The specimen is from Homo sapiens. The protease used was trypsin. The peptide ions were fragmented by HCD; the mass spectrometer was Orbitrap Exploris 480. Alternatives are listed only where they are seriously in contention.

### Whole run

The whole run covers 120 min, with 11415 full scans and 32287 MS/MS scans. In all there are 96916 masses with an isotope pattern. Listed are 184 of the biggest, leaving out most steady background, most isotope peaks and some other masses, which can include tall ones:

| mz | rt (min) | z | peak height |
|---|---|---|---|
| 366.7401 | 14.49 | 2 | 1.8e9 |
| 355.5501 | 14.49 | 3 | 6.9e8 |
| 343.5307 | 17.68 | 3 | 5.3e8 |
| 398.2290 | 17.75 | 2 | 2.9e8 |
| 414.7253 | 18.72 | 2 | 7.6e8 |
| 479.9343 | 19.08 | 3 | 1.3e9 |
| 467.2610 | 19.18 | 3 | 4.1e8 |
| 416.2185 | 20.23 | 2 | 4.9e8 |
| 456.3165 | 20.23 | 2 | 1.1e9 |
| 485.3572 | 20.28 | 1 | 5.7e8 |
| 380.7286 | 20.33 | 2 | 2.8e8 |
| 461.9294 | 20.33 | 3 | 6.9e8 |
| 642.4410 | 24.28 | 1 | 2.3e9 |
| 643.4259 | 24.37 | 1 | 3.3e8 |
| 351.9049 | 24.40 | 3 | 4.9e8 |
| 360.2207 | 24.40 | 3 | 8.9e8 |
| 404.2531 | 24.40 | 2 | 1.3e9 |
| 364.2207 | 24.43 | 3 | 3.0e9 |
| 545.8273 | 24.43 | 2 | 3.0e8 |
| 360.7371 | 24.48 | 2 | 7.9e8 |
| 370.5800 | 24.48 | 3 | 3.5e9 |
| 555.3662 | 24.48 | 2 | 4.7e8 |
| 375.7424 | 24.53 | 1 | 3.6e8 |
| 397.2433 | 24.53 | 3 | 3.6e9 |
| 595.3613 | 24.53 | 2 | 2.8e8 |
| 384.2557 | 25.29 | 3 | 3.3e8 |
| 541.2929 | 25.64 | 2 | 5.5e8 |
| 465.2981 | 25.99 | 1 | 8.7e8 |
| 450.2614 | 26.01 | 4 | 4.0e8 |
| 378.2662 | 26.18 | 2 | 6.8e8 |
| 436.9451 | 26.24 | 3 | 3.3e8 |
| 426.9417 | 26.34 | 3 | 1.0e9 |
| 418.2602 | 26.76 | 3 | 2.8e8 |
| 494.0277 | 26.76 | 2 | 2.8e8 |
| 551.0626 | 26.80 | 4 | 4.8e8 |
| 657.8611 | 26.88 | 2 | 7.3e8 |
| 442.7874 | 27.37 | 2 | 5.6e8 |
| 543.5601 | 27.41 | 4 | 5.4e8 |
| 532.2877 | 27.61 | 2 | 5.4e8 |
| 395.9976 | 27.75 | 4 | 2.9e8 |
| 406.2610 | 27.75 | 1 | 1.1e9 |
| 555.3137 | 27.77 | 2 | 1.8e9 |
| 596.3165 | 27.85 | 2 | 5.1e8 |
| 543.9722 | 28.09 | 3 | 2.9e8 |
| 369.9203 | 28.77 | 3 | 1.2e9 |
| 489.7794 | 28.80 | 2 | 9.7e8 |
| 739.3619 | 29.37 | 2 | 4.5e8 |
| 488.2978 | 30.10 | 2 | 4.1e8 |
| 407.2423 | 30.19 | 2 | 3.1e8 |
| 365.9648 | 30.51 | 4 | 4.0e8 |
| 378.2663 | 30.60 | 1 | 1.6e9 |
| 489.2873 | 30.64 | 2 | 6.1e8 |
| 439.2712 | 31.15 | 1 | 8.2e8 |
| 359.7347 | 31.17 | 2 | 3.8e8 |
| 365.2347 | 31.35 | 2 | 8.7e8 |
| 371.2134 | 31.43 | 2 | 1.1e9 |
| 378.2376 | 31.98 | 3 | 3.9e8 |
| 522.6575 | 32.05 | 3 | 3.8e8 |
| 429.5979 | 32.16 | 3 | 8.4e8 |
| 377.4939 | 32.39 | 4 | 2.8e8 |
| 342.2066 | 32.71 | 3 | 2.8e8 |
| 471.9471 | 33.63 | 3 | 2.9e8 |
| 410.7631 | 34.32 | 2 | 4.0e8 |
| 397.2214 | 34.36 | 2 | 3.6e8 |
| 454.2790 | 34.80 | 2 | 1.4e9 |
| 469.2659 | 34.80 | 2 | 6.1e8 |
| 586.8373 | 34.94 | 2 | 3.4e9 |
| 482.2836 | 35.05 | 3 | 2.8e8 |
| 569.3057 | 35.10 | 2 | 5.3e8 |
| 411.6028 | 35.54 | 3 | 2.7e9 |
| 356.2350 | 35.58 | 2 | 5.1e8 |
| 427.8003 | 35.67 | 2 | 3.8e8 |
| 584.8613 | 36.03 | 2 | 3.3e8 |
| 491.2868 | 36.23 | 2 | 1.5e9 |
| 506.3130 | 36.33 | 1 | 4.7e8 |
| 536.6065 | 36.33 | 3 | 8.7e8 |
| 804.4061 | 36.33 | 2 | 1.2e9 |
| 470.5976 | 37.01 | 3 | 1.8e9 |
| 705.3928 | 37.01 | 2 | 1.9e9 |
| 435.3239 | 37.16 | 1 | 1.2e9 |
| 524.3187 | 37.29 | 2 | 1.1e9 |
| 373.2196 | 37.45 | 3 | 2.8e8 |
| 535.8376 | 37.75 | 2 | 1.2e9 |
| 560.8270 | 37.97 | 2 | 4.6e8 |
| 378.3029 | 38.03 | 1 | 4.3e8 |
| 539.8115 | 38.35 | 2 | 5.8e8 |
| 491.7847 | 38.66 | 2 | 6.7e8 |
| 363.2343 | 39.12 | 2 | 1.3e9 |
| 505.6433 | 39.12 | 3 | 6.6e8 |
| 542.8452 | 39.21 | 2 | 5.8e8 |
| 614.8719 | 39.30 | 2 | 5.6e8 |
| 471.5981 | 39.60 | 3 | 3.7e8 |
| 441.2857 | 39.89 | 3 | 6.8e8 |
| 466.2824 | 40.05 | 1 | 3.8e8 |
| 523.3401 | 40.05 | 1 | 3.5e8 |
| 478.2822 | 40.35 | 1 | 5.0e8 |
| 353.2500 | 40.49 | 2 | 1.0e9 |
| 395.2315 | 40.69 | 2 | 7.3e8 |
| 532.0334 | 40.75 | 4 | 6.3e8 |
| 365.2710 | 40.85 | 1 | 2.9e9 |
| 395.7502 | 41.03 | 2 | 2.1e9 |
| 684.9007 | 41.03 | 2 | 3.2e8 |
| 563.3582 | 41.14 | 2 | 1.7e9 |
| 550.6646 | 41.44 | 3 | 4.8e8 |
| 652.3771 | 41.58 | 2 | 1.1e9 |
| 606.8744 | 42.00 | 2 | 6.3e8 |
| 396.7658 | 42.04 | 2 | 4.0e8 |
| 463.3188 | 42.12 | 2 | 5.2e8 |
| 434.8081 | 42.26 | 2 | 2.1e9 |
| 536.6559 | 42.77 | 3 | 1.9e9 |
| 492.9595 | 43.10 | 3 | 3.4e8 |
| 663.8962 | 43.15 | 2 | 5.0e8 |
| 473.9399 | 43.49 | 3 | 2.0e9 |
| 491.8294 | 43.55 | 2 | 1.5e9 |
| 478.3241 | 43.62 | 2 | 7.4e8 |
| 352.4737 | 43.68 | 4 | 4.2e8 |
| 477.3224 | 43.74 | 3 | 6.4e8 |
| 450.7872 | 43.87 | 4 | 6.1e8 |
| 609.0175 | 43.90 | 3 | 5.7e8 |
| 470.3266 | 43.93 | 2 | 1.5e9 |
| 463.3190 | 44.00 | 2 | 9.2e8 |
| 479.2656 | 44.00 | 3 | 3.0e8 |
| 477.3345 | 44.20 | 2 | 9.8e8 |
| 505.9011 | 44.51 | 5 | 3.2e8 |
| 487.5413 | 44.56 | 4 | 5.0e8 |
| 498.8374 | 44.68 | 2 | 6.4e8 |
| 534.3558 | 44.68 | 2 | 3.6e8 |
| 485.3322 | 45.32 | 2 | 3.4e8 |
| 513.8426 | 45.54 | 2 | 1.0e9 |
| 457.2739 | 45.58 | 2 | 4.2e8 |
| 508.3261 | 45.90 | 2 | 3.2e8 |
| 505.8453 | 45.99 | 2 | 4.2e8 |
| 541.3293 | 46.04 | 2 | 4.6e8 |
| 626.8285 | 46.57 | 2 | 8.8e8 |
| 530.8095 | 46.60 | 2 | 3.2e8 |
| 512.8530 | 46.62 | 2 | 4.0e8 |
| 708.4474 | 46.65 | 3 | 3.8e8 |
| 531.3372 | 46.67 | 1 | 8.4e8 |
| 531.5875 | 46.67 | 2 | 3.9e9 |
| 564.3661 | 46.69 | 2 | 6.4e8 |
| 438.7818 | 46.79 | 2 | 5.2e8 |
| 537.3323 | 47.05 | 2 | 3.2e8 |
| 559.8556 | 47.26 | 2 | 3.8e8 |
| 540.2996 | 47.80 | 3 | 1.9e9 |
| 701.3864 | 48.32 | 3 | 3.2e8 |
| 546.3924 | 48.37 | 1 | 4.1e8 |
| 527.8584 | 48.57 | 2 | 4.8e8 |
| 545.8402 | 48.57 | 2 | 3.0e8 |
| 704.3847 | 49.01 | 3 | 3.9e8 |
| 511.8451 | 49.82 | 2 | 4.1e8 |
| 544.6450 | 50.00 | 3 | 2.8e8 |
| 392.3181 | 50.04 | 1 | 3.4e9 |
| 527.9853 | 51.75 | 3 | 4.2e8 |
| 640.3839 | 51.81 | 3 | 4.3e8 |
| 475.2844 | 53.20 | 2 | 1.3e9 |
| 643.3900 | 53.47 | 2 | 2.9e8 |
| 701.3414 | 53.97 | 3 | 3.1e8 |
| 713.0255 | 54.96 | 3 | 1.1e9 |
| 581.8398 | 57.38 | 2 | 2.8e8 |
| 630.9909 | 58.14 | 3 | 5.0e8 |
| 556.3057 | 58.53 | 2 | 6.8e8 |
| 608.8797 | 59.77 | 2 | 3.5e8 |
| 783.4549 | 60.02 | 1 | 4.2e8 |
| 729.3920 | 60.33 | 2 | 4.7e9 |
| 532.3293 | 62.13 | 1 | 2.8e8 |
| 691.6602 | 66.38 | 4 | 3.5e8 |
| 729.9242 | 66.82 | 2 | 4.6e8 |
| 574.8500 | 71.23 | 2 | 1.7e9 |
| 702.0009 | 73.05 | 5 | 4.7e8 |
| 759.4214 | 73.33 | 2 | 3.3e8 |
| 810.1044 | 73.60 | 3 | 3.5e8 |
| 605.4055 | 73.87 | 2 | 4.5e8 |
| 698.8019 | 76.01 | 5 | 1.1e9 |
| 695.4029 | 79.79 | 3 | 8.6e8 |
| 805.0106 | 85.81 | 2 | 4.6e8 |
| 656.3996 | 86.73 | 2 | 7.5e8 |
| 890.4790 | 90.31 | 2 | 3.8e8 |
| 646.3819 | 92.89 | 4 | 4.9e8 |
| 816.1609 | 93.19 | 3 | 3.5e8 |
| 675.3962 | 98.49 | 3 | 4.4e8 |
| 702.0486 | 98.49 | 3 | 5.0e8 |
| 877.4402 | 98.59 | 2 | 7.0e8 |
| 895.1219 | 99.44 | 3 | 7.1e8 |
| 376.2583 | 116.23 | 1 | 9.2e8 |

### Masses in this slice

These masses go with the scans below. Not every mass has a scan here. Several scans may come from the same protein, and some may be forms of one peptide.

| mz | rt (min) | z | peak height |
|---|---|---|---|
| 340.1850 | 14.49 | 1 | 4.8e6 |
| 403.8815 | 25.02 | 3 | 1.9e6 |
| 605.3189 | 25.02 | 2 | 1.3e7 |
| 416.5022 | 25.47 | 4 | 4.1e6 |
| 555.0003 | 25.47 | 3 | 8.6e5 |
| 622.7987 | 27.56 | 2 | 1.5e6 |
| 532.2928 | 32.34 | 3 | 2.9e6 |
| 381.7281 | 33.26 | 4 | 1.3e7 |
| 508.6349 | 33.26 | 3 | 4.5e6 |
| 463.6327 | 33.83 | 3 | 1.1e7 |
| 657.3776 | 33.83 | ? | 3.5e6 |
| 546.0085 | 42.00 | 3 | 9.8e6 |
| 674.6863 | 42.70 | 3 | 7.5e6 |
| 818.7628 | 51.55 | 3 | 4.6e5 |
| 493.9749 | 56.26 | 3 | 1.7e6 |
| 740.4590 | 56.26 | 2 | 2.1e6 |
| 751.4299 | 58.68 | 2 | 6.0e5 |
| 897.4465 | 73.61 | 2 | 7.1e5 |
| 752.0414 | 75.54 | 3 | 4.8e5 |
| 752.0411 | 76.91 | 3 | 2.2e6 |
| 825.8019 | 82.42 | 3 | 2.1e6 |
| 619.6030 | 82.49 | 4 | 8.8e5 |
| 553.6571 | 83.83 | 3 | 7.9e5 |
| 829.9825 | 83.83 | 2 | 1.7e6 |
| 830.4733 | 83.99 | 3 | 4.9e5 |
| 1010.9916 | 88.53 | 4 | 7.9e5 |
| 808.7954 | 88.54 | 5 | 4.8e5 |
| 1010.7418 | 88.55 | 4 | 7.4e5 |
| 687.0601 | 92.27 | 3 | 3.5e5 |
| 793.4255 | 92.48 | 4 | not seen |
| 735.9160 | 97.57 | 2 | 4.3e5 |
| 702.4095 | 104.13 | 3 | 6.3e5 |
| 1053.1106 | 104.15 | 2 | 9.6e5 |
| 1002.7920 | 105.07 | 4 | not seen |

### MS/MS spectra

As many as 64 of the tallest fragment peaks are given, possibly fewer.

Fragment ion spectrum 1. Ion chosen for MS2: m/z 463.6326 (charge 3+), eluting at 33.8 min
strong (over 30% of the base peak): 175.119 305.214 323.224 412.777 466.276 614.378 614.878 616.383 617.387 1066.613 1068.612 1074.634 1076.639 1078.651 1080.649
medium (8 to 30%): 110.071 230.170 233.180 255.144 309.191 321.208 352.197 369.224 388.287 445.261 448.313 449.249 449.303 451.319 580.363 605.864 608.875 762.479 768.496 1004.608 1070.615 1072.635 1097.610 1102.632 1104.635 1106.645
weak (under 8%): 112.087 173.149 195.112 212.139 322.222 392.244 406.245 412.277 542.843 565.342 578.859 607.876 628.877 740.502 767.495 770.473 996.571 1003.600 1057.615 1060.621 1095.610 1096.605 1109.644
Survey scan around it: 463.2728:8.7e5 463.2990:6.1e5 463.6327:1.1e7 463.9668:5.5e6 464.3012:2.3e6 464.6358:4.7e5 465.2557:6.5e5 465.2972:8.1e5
Proposed sequence: [TMTpro]-SK[TMTpro]VPPPR
Assignment confidence: very strong, 98%
Alternatives: n/a
Fragment ions: y4 466.276; b2++ 412.777; whole tag 305.214; y1 175.119; y3-NH3 352.197; y4-NH3 449.249; y3 369.224; y2-NH3 255.144; y5 565.342; imm(R-NH3) 112.087; b1 392.244

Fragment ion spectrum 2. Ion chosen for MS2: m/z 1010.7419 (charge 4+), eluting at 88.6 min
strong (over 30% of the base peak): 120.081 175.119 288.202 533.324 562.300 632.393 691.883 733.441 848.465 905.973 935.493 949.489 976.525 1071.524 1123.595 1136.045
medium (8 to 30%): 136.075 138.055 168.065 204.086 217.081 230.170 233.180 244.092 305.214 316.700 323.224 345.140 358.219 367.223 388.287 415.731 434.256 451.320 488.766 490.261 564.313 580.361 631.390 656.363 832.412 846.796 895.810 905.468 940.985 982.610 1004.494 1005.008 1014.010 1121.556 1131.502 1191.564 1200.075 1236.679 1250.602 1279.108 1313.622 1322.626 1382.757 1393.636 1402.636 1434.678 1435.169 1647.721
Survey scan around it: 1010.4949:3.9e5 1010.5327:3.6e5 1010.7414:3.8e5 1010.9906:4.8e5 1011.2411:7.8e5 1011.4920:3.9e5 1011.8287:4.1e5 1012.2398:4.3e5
Proposed sequence: [TMTpro]-EVVTDQFLC[Carbamidomethyl]SGTQEDESPC[Carbamidomethyl]K[TMTpro]GESGGAVFLER
Assignment confidence: very strong, 99%
Alternatives: n/a
Fragment ions: b6 976.525; b3 632.393; imm(F) 120.081; y14++ 905.973; b5 848.465; b7 1123.595; b2 533.324; b4 733.441; y1 175.119; y15++ 949.489; y17++ 1071.524; y18++ 1136.045; y9 935.493; y11 1121.556; b8 1236.679; y16++ 1014.010; y22++ 1322.626; int TDQ 345.140; y21++ 1279.108; int DQ 244.092; y4 564.313; int TD 217.081; y23++ 1402.636; whole tag 305.214; y23-H2O++ 1393.636; y22-H2O++ 1313.622; y20++ 1250.602; b1 434.256; y19++ 1200.075; y8-H2O++ 415.731; y16-H2O++ 1005.008; y19-NH3++ 1191.564; y15-NH3++ 940.985

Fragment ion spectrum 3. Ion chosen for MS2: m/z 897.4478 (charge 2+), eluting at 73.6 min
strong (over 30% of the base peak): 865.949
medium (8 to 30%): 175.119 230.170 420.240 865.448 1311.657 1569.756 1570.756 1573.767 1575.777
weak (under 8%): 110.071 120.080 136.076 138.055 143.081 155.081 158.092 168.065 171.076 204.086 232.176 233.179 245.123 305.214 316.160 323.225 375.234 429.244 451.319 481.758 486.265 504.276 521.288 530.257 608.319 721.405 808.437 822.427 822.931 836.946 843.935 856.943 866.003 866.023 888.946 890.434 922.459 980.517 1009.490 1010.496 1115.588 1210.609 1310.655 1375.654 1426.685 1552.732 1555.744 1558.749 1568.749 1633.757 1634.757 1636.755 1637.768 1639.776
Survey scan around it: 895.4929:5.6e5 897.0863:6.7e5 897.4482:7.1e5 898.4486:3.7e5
Proposed sequence: [TMTpro]-DTSISTAYM[Oxidation]ELSR
Assignment confidence: strong, 90%
Alternatives: n/a
Fragment ions: parent-CH4SO++ 865.448; y1 175.119; y12-CH4SO 13C 1311.657; b1 420.240; y12-CH4SO 1310.655; whole tag 305.214; imm(Y) 136.076; b7 980.517; b3 608.319; b4 721.405; y3 375.234; b5 808.437; y9-CH4SO 13C 1010.496; y2-NH3 245.123; y4-H2O 486.265; y1-NH3 158.092; y9-CH4SO 1009.490; y4 504.276; b2 521.288; y8-CH4SO 922.459

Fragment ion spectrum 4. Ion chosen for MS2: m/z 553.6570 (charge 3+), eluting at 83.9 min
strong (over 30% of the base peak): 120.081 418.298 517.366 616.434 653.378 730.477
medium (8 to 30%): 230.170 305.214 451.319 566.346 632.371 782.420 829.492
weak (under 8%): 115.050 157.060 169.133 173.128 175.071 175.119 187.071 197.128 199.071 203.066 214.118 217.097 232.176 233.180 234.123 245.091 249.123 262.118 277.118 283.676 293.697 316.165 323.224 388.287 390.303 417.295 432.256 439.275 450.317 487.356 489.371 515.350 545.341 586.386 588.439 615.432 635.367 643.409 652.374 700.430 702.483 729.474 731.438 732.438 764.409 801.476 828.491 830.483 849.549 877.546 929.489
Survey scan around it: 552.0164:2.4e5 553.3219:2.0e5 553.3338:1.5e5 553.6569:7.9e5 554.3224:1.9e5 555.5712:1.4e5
Proposed sequence: [TMTpro]-LVVNFESDK[TMTpro]
Assignment confidence: very strong, 99%
Alternatives: n/a
Fragment ions: imm(F) 120.081; b2 517.366; b4 730.477; y3 653.378; b1 418.298; b3 616.434; y1 451.319; y2 566.346; y4 782.420; whole tag 305.214; int VN 214.118; int NF-CO 234.123; int FE-CO 249.123; int FE 277.118; y4-H2O 764.409; a4 702.483; a1 390.303; b5 877.546; a2 489.371; a5 849.549; y3-H2O 635.367; y5 929.489; int NF 262.118; int SD 203.066; a3 588.439; y2++ 283.676; int SD-CO 175.071

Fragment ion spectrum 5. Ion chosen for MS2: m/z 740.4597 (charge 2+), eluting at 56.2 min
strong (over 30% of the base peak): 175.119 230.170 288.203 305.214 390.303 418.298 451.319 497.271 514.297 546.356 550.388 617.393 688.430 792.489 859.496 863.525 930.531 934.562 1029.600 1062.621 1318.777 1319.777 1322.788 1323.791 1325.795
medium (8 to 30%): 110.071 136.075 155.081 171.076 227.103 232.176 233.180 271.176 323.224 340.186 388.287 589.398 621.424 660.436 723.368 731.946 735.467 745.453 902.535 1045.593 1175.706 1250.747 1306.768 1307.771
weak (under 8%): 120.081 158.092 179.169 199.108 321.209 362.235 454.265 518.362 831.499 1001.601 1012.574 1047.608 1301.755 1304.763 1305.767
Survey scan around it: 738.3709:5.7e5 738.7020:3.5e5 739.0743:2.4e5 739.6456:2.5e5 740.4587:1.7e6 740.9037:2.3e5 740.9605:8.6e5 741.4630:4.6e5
Proposed sequence: [TMTpro]-LQAAGNAVK[TMTpro]
Assignment confidence: very strong, 99%
Alternatives: n/a
Fragment ions: y1 451.319; b1 418.298; b2 546.356; y5 792.489; b3 617.393; whole tag 305.214; b7 930.531; b8 1029.600; y6 863.525; b4 688.430; b6 859.496; y2 550.388; a1 390.303; y7 934.562; y8 1062.621; parent-NH3++ 731.946; y3 621.424; b5 745.453; y8-NH3 1045.593; y4 735.467; a3 589.398; a7 902.535; a4 660.436; b8-NH3 1012.574; a8 1001.601; a2 518.362; a6 831.499

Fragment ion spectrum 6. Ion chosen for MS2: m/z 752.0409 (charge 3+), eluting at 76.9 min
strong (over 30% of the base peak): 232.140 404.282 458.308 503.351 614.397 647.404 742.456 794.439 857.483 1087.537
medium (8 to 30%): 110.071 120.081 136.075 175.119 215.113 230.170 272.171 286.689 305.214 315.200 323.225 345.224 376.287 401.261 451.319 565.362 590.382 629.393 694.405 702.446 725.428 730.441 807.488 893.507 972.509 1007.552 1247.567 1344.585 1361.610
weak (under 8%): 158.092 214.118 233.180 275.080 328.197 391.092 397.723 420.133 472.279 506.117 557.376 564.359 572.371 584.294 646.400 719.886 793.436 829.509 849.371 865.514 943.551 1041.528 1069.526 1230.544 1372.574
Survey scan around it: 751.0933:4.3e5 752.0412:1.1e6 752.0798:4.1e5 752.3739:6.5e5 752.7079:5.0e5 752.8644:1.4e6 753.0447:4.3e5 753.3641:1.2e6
Proposed sequence: [TMTpro]-VVSGM[Oxidation]VNC[Carbamidomethyl]N[Deamidated]DDQGVLLGR
Assignment confidence: very strong, 99%
Alternatives: n/a
Fragment ions: b4 647.404; b5 794.439; y10 1087.537; y4 458.308; y2 232.140; b1 404.282; y8 857.483; y7 742.456; y6 614.397; b2 503.351; y9 972.509; y3 345.224; y11 1247.567; b5-CH4SO 730.441; y1 175.119; b6 893.507; b3 590.382; y12 1361.610; whole tag 305.214; y7-NH3 725.428; a1 376.287; b7 1007.552; b4-H2O 629.393; y12-NH3 1344.585; y2-NH3 215.113; y1-NH3 158.092; b6-CH4SO 829.509; int VN 214.118; y5 557.376; b7-CH4SO 943.551; int C[Carbamidomethyl]N[Deamidated]D 391.092; a6 865.514; y11-NH3 1230.544; y10-H2O 1069.526; int C[Carbamidomethyl]N[Deamidated]DD 506.117; b3-H2O 572.371; y3-NH3 328.197; int NC[Carbamidomethyl] 275.080

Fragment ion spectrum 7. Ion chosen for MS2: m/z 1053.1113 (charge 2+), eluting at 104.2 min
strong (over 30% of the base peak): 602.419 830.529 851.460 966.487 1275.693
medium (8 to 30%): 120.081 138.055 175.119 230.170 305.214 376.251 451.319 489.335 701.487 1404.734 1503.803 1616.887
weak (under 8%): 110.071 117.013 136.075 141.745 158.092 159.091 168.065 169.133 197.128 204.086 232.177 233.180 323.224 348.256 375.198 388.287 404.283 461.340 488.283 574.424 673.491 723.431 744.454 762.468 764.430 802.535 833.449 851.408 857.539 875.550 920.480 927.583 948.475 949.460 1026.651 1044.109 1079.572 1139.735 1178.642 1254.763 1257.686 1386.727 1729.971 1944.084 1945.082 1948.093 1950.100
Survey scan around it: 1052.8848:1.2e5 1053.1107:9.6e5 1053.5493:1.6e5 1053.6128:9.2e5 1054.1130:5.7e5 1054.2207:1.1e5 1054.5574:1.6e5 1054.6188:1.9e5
Proposed sequence: [TMTpro]-ALLVEPVIN[Deamidated]SYLLAER
Assignment confidence: very strong, 99%
Alternatives: n/a
Fragment ions: y7 851.460; y11 1275.693; b5 830.529; b3 602.419; y8 966.487; b2 489.335; b1 376.251; b4 701.487; y1 175.119; y12 1404.734; y13 1503.803; whole tag 305.214; y14 1616.887; a1 348.256; imm(Y) 136.075; b7 1026.651; y15 1729.971; y9 1079.572; b9 1254.763; y12-H2O 1386.727; a2 461.340; y8-H2O 948.475; a5 802.535; y8-NH3 949.460; a3 574.424; int PV 197.128; int PV-CO 169.133; b8 1139.735; a4 673.491; y4 488.283; parent-H2O++ 1044.109; y3 375.198; b6 927.583; y6 764.430; y1-NH3 158.092; y11-H2O 1257.686; y7-H2O 833.449; y10 1178.642

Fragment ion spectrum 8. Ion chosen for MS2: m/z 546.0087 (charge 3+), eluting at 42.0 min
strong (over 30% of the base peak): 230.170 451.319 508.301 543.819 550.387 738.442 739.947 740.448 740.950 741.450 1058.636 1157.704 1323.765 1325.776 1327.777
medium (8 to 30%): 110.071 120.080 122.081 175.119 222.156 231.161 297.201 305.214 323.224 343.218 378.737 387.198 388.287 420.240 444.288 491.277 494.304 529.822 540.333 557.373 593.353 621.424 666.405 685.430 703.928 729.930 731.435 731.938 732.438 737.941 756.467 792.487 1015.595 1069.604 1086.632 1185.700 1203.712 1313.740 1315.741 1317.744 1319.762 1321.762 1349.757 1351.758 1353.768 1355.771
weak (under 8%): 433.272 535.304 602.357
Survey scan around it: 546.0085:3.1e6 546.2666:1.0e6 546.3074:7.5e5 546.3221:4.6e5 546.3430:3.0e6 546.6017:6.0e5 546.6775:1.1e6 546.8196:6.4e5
Against scan 5, the neutral mass is about 156.10 Da heavier. Shared peaks include scan 5's y1, y2, y3 and y5. Moved by the same mass: that scan's b6 to 1015.595 (b7 here), b7 to 1086.632 (b8 here), b8 to 1185.700 (b9 here).
Proposed sequence: [TMTpro]-RLQAAGNAVK[TMTpro]
Assignment confidence: very strong, 99%
Alternatives: n/a
Fragment ions: y1 451.319; b8++ 543.819; b7++ 508.301; a9 1157.704; a8 1058.636; y2 550.387; b8 1086.632; b9 1185.700; whole tag 305.214; b7 1015.595; b9++ 593.353; y3 621.424; b4-NH3 756.467; b3-NH3 685.430; b4-NH3++ 378.737; y5 792.487; b3-NH3++ 343.218; parent-NH3+++ 540.333; b2-NH3 557.373; b1++ 231.161; b8-NH3 1069.604; b8-NH3++ 535.304

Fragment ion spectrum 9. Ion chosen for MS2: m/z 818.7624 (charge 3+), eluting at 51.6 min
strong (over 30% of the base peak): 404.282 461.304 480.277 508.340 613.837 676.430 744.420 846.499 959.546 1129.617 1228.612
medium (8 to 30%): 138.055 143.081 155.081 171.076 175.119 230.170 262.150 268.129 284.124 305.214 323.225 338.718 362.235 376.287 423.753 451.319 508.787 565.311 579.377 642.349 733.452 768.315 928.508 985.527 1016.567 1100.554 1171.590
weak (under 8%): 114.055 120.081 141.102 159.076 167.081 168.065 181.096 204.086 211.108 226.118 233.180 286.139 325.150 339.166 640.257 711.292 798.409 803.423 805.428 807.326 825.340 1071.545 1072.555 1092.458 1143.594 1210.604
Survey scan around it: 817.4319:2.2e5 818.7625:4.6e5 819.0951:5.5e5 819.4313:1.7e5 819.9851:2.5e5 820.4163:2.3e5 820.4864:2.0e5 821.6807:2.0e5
Proposed sequence: no reliable match

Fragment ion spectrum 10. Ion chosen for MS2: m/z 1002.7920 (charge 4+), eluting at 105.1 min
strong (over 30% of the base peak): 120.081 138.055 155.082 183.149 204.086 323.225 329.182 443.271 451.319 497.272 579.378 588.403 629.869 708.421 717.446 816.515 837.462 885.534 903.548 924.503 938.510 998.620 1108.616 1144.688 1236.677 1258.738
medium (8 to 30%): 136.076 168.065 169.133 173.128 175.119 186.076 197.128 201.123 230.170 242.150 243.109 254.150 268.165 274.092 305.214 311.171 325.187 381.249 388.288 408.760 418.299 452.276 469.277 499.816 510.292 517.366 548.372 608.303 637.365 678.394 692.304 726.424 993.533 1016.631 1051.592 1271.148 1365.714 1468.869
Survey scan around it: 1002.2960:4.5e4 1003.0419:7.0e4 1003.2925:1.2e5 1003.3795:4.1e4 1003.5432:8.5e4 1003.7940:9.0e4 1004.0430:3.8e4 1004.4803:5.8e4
Proposed sequence: [TMTpro]-LVAEVSLQNPLPVALEGC[Carbamidomethyl]TFTVEGAGLTEEQK[TMTpro]
Assignment confidence: very strong, 99%
Alternatives: n/a
Fragment ions: y1 451.319; b4 717.446; y5 938.510; b5 816.515; b6 903.548; imm(F) 120.081; int SLQ 329.182; b6-H2O 885.534; y7 1108.616; y4 837.462; y2 579.378; b9 1258.738; b3 588.403; b7-H2O 998.620; y3 708.421; y9 1236.677; b8 1144.688; b7 1016.631; whole tag 305.214; int PVA 268.165; y10 1365.714; b1 418.299; b2 517.366; int QN 243.109; int LQ 242.150; int PV 197.128; int NPL 325.187; int SL 201.123; y6 1051.592; int SL-CO 173.128; int PV-CO 169.133; int LPVA 381.249; int PVALE 510.292; int SLQ-H2O 311.171; b11 1468.869

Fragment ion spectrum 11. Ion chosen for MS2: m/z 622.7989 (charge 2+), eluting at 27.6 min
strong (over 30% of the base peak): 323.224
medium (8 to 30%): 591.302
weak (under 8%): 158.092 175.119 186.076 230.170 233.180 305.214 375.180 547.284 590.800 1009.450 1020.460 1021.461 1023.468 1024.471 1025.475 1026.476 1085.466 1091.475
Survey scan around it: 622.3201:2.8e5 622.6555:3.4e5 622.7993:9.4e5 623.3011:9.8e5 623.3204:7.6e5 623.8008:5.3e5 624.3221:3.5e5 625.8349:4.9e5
Proposed sequence: [TMTpro]-EETGM[Oxidation]AMR
Assignment confidence: very weak, 30%
Alternatives: [TMTpro]-EETGMAM[Oxidation]R (very weak, 30%)
Fragment ions (first sequence): y1 175.119; parent-CH4SO++ 590.800; whole tag 305.214; y1-NH3 158.092

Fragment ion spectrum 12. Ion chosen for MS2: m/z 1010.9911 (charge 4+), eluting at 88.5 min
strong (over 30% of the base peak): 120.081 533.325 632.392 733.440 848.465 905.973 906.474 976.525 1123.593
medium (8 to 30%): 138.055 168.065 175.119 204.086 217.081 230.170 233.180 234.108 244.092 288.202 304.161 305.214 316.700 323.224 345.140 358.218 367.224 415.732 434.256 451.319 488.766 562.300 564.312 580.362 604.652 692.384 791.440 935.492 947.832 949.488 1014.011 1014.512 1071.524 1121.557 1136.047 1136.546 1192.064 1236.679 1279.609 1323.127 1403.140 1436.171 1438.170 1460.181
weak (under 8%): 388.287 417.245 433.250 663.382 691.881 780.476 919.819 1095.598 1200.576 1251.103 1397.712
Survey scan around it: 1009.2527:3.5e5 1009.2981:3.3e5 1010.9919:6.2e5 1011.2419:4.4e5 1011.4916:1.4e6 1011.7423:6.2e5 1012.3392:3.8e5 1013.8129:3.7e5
Proposed sequence: [TMTpro]-EVVTDQFLC[Carbamidomethyl]SGTQEDESPC[Carbamidomethyl]K[TMTpro]GESGGAVFLER isolated at M+1
Assignment confidence: moderate, 80%
Alternatives: [TMTpro]-EVVTDQFLC[Carbamidomethyl]SGTQ[Deamidated]EDESPC[Carbamidomethyl]K[TMTpro]GESGGAVFLER (very weak, 15%)
Fragment ions (first sequence): b3 632.392; imm(F) 120.081; b6 976.525; y14++ 13C 906.474; b5 848.465; y14++ 905.973; b2 533.325; b4 733.440; b7 1123.593; y1 175.119; int TDQ 345.140; y18++ 13C 1136.546; y16++ 13C 1014.512; y15++ 949.488; b8 1236.679; int DQ 244.092; int TD 217.081; y9 935.492; b1 434.256; y4 564.312; y11 1121.557; y16++ 1014.011; whole tag 305.214; y17++ 1071.524; y18++ 1136.047; y2 304.161; y8-H2O++ 415.732; y7 791.440; a7 1095.598; y3 417.245; y5 663.382

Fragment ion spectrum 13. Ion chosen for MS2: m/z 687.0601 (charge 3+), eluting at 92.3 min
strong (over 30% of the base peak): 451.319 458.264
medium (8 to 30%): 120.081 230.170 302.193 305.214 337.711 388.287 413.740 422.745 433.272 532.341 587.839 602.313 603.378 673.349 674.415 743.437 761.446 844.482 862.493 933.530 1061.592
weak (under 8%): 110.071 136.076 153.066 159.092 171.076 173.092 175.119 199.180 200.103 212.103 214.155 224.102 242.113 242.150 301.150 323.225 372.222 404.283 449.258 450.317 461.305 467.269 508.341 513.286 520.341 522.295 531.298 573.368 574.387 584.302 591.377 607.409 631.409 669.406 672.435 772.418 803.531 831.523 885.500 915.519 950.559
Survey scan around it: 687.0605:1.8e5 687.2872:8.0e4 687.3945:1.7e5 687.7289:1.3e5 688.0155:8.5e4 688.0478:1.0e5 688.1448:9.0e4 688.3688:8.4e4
Proposed sequence: [TMTpro]-QVAASTAQLLVAC[Trioxidation]K[TMTpro]
Assignment confidence: strong, 90%
Alternatives: n/a
Fragment ions: y1 451.319; b4 674.415; y2 602.313; b3 603.378; b5 761.446; b8 1061.592; b2 532.341; b6-H2O 844.482; b7 933.530; whole tag 305.214; y3 673.349; b5-H2O 743.437; b6 862.493; b1 433.272; y4 772.418; int AQ 200.103; int TA 173.092; y5 885.500; int TAQ 301.150; int QL 242.150; b7-H2O 915.519; y2-H2O 584.302; int QL-CO 214.155

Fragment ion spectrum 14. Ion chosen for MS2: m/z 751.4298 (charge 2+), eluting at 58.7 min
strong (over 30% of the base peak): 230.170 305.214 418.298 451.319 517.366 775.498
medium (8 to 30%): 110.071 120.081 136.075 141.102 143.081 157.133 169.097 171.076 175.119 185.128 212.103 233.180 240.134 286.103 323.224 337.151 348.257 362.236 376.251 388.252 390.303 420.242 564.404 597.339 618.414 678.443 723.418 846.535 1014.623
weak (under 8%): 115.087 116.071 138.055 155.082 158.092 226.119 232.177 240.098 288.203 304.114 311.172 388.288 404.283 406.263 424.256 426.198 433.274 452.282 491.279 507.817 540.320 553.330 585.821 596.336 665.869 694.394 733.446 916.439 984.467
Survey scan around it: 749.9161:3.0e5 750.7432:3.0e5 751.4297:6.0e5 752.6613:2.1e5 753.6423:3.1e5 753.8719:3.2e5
Proposed sequence: ALSTDPAAPNLK[TMTpro]
Assignment confidence: very strong, 99%
Alternatives: n/a
Fragment ions: y4 775.498; y1 451.319; whole tag 305.214; int PAA 240.134; y5 846.535; y2 564.404; y7 1014.623; a2 157.133; y3 678.443; int STD-H2O 286.103; b2 185.128; int STD 304.114; y7++ 507.817

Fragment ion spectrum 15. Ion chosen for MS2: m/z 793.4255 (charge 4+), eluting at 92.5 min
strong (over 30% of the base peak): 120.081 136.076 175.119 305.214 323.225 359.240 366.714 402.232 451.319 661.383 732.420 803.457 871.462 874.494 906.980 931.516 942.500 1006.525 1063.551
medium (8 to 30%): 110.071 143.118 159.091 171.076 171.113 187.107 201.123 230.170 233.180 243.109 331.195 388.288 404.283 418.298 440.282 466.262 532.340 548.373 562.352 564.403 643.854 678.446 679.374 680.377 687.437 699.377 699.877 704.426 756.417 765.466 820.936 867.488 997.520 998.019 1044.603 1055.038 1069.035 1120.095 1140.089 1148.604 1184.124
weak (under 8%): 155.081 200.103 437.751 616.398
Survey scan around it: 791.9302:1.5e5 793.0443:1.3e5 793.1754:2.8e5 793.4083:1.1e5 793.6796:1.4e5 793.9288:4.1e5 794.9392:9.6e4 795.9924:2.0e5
Proposed sequence: [TMTpro]-LNEAAAGLNQAATELVQASRGTPQDLAR isolated at M+1
Assignment confidence: very strong, 99%
Alternatives: n/a
Fragment ions: y17++ 906.980; y18++ 942.500; b7 931.516; y20++ 1063.551; b3 661.383; b4 732.420; b5 803.457; whole tag 305.214; y1 175.119; y19++ 1006.525; y3 359.240; b6 874.494; y16++ 871.462; b1 418.298; y22++ 1148.604; y15++ 820.936; b2 532.340; y20-NH3++ 1055.038; y14++ 756.417; a4 704.426; b8 1044.603; y22-NH3++ 1140.089; y19-NH3++ 998.019; int NQ 243.109; y23++ 1184.124; int GL-CO 143.118; y13++ 699.877; int GL 171.113; y6 699.377; y19-H2O++ 997.520; y21++ 1120.095; int QA 200.103

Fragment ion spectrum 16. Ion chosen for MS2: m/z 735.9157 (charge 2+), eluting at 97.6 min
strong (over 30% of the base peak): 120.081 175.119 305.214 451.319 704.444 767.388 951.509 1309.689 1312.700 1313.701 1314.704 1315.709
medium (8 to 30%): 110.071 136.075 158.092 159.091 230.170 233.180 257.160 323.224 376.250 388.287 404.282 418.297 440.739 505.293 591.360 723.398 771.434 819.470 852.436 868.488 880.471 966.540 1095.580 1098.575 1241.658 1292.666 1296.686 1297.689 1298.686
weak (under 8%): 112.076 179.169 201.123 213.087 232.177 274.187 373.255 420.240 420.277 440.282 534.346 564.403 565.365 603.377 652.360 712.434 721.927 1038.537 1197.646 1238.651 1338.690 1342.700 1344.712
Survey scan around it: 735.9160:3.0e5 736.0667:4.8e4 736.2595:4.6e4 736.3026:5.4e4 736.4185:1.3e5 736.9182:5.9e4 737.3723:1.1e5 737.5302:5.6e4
Proposed sequence: [TMTpro]-AQ[Deamidated]FDLAFVVR
Assignment confidence: very strong, 99%
Alternatives: n/a
Fragment ions: y6 704.444; imm(F) 120.081; y1 175.119; b4 767.388; whole tag 305.214; b6 951.509; b5 880.471; b1 376.250; y8 966.540; b2 505.293; b7 1098.575; y9 1095.580; y1-NH3 158.092; y2-NH3 257.160; y5 591.360; y7 819.470; b3 652.360; y3 373.255; b8 1197.646; y2 274.187

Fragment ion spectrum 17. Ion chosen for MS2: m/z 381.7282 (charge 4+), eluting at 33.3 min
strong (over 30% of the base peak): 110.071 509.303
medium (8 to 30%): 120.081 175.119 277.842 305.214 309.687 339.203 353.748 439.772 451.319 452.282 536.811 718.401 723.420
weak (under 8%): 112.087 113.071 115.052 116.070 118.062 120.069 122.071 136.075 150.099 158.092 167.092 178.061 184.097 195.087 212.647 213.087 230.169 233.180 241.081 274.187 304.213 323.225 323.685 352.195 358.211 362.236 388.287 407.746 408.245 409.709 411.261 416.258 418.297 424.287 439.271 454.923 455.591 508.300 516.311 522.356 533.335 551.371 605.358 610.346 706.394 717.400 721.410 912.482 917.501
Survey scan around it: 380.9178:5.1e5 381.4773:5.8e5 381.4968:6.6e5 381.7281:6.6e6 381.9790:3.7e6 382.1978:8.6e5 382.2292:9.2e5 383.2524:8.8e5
Proposed sequence: [TMTpro]-FGHGDK[TMTpro]VR
Assignment confidence: very strong, 99%
Alternatives: n/a
Fragment ions: imm(H) 110.071; b2 509.303; whole tag 305.214; y5++ 439.772; imm(F) 120.081; b1 452.282; y1 175.119; y6+++ 339.203; y7++ 536.811; y3++ 353.748; y6++ 508.300; int GH 195.087; a1 424.287; int GH-CO 167.092; b5++ 409.709; int GDK[TMTpro] 605.358; y1-NH3 158.092; y4++ 411.261; b3++ 323.685; y2 274.187; imm(R-NH3) 112.087; b4++ 352.195; y7+++ 358.211

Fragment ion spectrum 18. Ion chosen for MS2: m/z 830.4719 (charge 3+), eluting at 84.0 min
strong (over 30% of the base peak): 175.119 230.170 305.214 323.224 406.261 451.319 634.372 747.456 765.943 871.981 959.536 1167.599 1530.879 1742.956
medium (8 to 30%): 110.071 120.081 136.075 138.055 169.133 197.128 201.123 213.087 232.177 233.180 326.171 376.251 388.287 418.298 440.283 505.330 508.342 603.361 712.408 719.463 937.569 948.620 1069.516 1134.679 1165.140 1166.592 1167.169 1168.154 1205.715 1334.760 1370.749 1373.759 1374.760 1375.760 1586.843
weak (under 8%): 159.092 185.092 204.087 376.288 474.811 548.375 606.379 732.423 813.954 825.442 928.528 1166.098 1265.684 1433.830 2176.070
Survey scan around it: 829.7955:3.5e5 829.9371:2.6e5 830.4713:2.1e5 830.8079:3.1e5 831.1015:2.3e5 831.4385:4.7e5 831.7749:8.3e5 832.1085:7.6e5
Proposed sequence: [TMTpro]-TVEIPDPVEAGEE[Methyl]VK[TMTpro]VR
Assignment confidence: strong, 90%
Alternatives: n/a
Fragment ions: b3 634.372; y11++ 765.943; b6 959.536; b4 747.456; y11 1530.879; whole tag 305.214; y1 175.119; b1 406.261; y13++ 871.981; y13 1742.956; y9 1334.760; y8 1205.715; y7 1134.679; int PD 213.087; b2 505.330; a4 719.463; int PV-CO 169.133; y8++ 603.361; int IPD 326.171; int PV 197.128; y5 948.620; int PD-CO 185.092; a3 606.379; y5++ 474.811; y14++ 928.528; y10 1433.830

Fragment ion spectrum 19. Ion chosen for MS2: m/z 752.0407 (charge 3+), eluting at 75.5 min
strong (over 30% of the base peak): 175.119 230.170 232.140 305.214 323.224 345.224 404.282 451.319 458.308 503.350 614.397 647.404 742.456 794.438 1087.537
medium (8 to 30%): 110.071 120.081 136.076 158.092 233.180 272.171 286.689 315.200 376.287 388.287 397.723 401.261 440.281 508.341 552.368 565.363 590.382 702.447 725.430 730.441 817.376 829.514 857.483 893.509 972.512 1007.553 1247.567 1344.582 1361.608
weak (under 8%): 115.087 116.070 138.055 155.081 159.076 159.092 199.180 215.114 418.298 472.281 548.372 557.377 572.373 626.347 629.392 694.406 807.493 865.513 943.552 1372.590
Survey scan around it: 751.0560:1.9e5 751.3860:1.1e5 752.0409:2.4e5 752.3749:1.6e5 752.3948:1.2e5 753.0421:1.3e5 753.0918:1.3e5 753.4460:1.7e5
The same precursor as scan 6. Shared peaks include that scan's y5, y6, y7, y8, y9, y10, y11 and y12.
Proposed sequence: [TMTpro]-VVSGM[Oxidation]VNC[Carbamidomethyl]N[Deamidated]DDQGVLLGR
Assignment confidence: very strong, 99%
Alternatives: n/a
Fragment ions: b4 647.404; b5 794.438; y2 232.140; b1 404.282; y4 458.308; y1 175.119; y6 614.397; b2 503.350; whole tag 305.214; y7 742.456; y10 1087.537; y3 345.224; y9 972.512; b6 893.509; y8 857.483; b5-CH4SO 730.441; y11 1247.567; b3 590.382; y12 1361.608; a1 376.287; y1-NH3 158.092; y7-NH3 725.430; b7 1007.553; y12-NH3 1344.582; b6-CH4SO 829.514; b4-H2O 629.392; y2-NH3 215.114; b7-CH4SO 943.552; y5 557.377; a6 865.513; b3-H2O 572.373

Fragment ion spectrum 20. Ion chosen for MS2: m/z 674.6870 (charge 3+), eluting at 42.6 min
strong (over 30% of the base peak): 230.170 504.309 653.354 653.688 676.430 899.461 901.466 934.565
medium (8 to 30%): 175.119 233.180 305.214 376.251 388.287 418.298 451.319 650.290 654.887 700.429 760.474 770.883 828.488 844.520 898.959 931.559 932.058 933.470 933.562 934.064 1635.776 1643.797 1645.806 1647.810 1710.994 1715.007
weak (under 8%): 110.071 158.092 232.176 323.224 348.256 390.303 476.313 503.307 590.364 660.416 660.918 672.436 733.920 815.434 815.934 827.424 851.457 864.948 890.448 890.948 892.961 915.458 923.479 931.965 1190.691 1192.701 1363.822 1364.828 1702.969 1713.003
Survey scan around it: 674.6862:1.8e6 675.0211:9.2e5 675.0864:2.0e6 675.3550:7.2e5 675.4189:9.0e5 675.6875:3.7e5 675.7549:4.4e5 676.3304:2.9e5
Proposed sequence: [TMTpro]-LAEK[TMTpro]EETGM[Dioxidation]AM[Oxidation]R
Assignment confidence: weak, 40%
Alternatives: n/a
Fragment ions: parent-CH4SO+++ 13C 653.688; parent-CH4SO+++ 653.354; whole tag 305.214; y1 175.119; b1 418.298; y6-CH4SO 650.290; b6++ 654.887; b9++ 13C 815.934; b11-H2O++ 915.458; b9++ 815.434; b8++ 733.920; y1-NH3 158.092; b5++ 590.364; a1 390.303

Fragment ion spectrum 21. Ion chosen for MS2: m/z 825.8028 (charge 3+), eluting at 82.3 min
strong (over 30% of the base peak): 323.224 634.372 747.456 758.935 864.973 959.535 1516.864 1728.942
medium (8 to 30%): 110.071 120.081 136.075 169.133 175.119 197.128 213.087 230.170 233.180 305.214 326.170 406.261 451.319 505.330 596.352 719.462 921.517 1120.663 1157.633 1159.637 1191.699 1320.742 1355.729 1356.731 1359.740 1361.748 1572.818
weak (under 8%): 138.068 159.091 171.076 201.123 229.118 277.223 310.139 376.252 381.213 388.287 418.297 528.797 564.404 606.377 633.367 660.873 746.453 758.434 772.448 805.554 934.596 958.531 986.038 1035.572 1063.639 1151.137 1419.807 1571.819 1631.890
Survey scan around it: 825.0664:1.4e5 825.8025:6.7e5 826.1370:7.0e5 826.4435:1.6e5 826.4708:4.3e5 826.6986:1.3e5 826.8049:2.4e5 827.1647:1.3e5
Compared with scan 18, the neutral mass is about 14.01 Da lighter. Shared peaks include scan 18's b1, b2, b3, b4, b6 and y1. Moved by the same mass, divided by the ion's charge: that scan's y5 to 934.596, y7 to 1120.663, y8 to 1191.699, y8++ to 596.352, y9 to 1320.742.
Proposed sequence: [TMTpro]-TVEIPDPVEAGEEVK[TMTpro]VR
Assignment confidence: very strong, 99%
Alternatives: n/a
Fragment ions: y11++ 758.935; b4 747.456; b3 634.372; b6 959.535; y11 1516.864; y13 1728.942; y13++ 864.973; y1 175.119; y8 1191.699; y9 1320.742; b1 406.261; whole tag 305.214; y7 1120.663; int PD 213.087; b2 505.330; y8++ 596.352; int PV-CO 169.133; a4 719.462; b10 13C 1356.731; int IPD 326.170; y14++ 921.517; b10 1355.729; int PV 197.128; y4 805.554; y9++ 660.873; y12 1631.890; y5 934.596; b16++ 1151.137; y16++ 1035.572; int VE 229.118; int VE-CO 201.123; a3 606.377; y10 1419.807; int PDP 310.139; y15++ 986.038; y6 1063.639

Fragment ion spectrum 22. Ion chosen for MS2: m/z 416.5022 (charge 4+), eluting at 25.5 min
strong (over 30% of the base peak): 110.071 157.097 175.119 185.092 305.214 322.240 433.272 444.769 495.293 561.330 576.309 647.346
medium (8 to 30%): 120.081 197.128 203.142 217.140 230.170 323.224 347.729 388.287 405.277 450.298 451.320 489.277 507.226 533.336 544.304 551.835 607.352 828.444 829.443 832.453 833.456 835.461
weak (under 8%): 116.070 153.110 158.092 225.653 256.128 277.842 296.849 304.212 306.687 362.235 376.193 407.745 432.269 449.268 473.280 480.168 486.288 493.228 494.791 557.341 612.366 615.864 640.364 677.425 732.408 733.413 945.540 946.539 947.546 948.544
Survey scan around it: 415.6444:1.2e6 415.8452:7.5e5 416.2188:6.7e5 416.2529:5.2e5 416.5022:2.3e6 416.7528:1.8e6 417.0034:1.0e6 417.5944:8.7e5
Proposed sequence: [TMTpro]-QQLTGHSK[TMTpro]R
Assignment confidence: very strong, 99%
Alternatives: n/a
Fragment ions: b1 433.272; y6++ 495.293; whole tag 305.214; b2 561.330; y5++ 444.769; imm(H) 110.071; y1 175.119; y7++ 551.835; a1 405.277; b2-NH3 544.304; y2+++ 203.142; y3++ 347.729; a2 533.336; y8-NH3++ 607.352; y8++ 615.864; y3-NH3 677.425; y4+++ 277.842; y6-H2O++ 486.288; y4-NH3++ 407.745; y5+++ 296.849; y2++ 304.212; y1-NH3 158.092

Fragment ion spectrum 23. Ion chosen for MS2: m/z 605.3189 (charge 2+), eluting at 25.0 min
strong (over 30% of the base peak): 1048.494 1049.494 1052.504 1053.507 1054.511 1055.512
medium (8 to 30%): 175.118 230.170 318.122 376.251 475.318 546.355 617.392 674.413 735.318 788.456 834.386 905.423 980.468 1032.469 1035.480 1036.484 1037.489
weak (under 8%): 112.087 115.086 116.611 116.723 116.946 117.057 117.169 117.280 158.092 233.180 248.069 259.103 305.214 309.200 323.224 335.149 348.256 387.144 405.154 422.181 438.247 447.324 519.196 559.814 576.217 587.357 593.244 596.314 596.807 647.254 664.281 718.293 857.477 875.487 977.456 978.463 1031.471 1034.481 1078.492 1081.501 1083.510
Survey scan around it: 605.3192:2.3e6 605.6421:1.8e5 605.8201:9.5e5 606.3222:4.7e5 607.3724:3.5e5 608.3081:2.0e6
Proposed sequence: [TMTpro]-AVAAGNSC[Carbamidomethyl]R
Assignment confidence: very strong, 99%
Alternatives: n/a
Fragment ions: y1 175.118; b1 376.251; y8 834.386; b3 546.355; y7 735.318; b2 475.318; b4 617.392; b5 674.413; y2-NH3 318.122; b6 788.456; y6 664.281; whole tag 305.214; y1-NH3 158.092; a1 348.256; imm(R-NH3) 112.087; y4-NH3 519.196; y5 593.244; b7 875.487; y3-NH3 405.154; y2 335.149; parent-H2O++ 596.314; y6-NH3 647.254; y7-NH3 718.293; y3 422.181; y5-NH3 576.217; a2 447.324; parent-NH3++ 596.807; int GNS 259.103; b7-H2O 857.477

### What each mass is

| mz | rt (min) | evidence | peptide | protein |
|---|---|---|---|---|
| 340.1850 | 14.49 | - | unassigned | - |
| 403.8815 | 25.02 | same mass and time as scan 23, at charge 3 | [TMTpro]-AVAAGNSC[Carbamidomethyl]R | TLN1 (or a close relative) |
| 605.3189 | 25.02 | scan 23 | [TMTpro]-AVAAGNSC[Carbamidomethyl]R | TLN1 (or a close relative) |
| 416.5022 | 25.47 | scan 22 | [TMTpro]-QQLTGHSK[TMTpro]R | TLN1 |
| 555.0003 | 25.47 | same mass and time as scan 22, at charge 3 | [TMTpro]-QQLTGHSK[TMTpro]R | TLN1 |
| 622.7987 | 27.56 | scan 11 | [TMTpro]-EETGM[Oxidation]AMR (only a guess) | TGM2, if the peptide is right |
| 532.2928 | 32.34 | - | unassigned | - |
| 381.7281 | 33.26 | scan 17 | [TMTpro]-FGHGDK[TMTpro]VR | C2 |
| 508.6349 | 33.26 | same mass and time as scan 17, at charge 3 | [TMTpro]-FGHGDK[TMTpro]VR | C2 |
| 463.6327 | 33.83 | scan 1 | [TMTpro]-SK[TMTpro]VPPPR | C2 |
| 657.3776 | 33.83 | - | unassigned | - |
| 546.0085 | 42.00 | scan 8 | [TMTpro]-RLQAAGNAVK[TMTpro] | TLN1 (or a close relative) |
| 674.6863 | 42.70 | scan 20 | [TMTpro]-LAEK[TMTpro]EETGM[Dioxidation]AM[Oxidation]R (only a guess) | TGM2, if the peptide is right |
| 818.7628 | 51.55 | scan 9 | unassigned | - |
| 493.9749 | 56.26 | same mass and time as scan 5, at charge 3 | [TMTpro]-LQAAGNAVK[TMTpro] | TLN1 (or a close relative) |
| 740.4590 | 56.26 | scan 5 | [TMTpro]-LQAAGNAVK[TMTpro] | TLN1 (or a close relative) |
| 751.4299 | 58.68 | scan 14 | ALSTDPAAPNLK[TMTpro] | TLN1 |
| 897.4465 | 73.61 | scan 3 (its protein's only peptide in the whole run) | [TMTpro]-DTSISTAYM[Oxidation]ELSR | IGHV1-2 (rests on one peptide) |
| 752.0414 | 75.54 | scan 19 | [TMTpro]-VVSGM[Oxidation]VNC[Carbamidomethyl]N[Deamidated]DDQGVLLGR | TGM2 |
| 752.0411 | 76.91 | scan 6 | [TMTpro]-VVSGM[Oxidation]VNC[Carbamidomethyl]N[Deamidated]DDQGVLLGR | TGM2 |
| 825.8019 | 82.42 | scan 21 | [TMTpro]-TVEIPDPVEAGEEVK[TMTpro]VR | TGM2 |
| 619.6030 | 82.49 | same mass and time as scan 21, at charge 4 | [TMTpro]-TVEIPDPVEAGEEVK[TMTpro]VR | TGM2 |
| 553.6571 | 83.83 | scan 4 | [TMTpro]-LVVNFESDK[TMTpro] | TGM2 |
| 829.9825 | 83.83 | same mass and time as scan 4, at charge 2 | [TMTpro]-LVVNFESDK[TMTpro] | TGM2 |
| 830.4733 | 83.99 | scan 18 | [TMTpro]-TVEIPDPVEAGEE[Methyl]VK[TMTpro]VR | TGM2 |
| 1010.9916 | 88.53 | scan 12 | [TMTpro]-EVVTDQFLC[Carbamidomethyl]SGTQEDESPC[Carbamidomethyl]K[TMTpro]GESGGAVFLER isolated at M+1 (uncertain) | C2 |
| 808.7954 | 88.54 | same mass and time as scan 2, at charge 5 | [TMTpro]-EVVTDQFLC[Carbamidomethyl]SGTQEDESPC[Carbamidomethyl]K[TMTpro]GESGGAVFLER | C2 |
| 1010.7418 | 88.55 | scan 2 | [TMTpro]-EVVTDQFLC[Carbamidomethyl]SGTQEDESPC[Carbamidomethyl]K[TMTpro]GESGGAVFLER | C2 |
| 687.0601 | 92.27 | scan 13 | [TMTpro]-QVAASTAQLLVAC[Trioxidation]K[TMTpro] | TLN1 (or a close relative) |
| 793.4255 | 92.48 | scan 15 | [TMTpro]-LNEAAAGLNQAATELVQASRGTPQDLAR isolated at M+1 | TLN1 |
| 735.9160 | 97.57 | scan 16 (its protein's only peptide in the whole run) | [TMTpro]-AQ[Deamidated]FDLAFVVR | PLOD1 (rests on one peptide) |
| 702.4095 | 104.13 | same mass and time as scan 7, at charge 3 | [TMTpro]-ALLVEPVIN[Deamidated]SYLLAER | TGM2 |
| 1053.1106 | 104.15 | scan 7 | [TMTpro]-ALLVEPVIN[Deamidated]SYLLAER | TGM2 |
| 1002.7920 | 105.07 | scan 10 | [TMTpro]-LVAEVSLQNPLPVALEGC[Carbamidomethyl]TFTVEGAGLTEEQK[TMTpro] | TGM2 |

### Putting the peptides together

- Scans 1, 2, 12 and 17: 3 peptides of Complement C2 (C2, P06681). These scans cover residues 167-174, 657-687 and 720-726 of its 752 residues.
- Scans 4, 6, 7, 10, 18, 19 and 21: 5 peptides of Protein-glutamine gamma-glutamyltransferase 2 (TGM2, P21980). These scans cover residues 223-240, 565-580, 603-651 and 664-672 of its 687 residues. Scans 11 and 20 may belong here too.
- Scans 5, 8, 13, 14, 15, 22 and 23: 7 peptides of Talin-1 (TLN1, Q9Y490). These scans cover residues 1242-1269, 1321-1332, 2189-2197, 2267-2275, 2430-2443 and 2455-2464 of its 2541 residues. 4 of the peptides could also come from a close relative.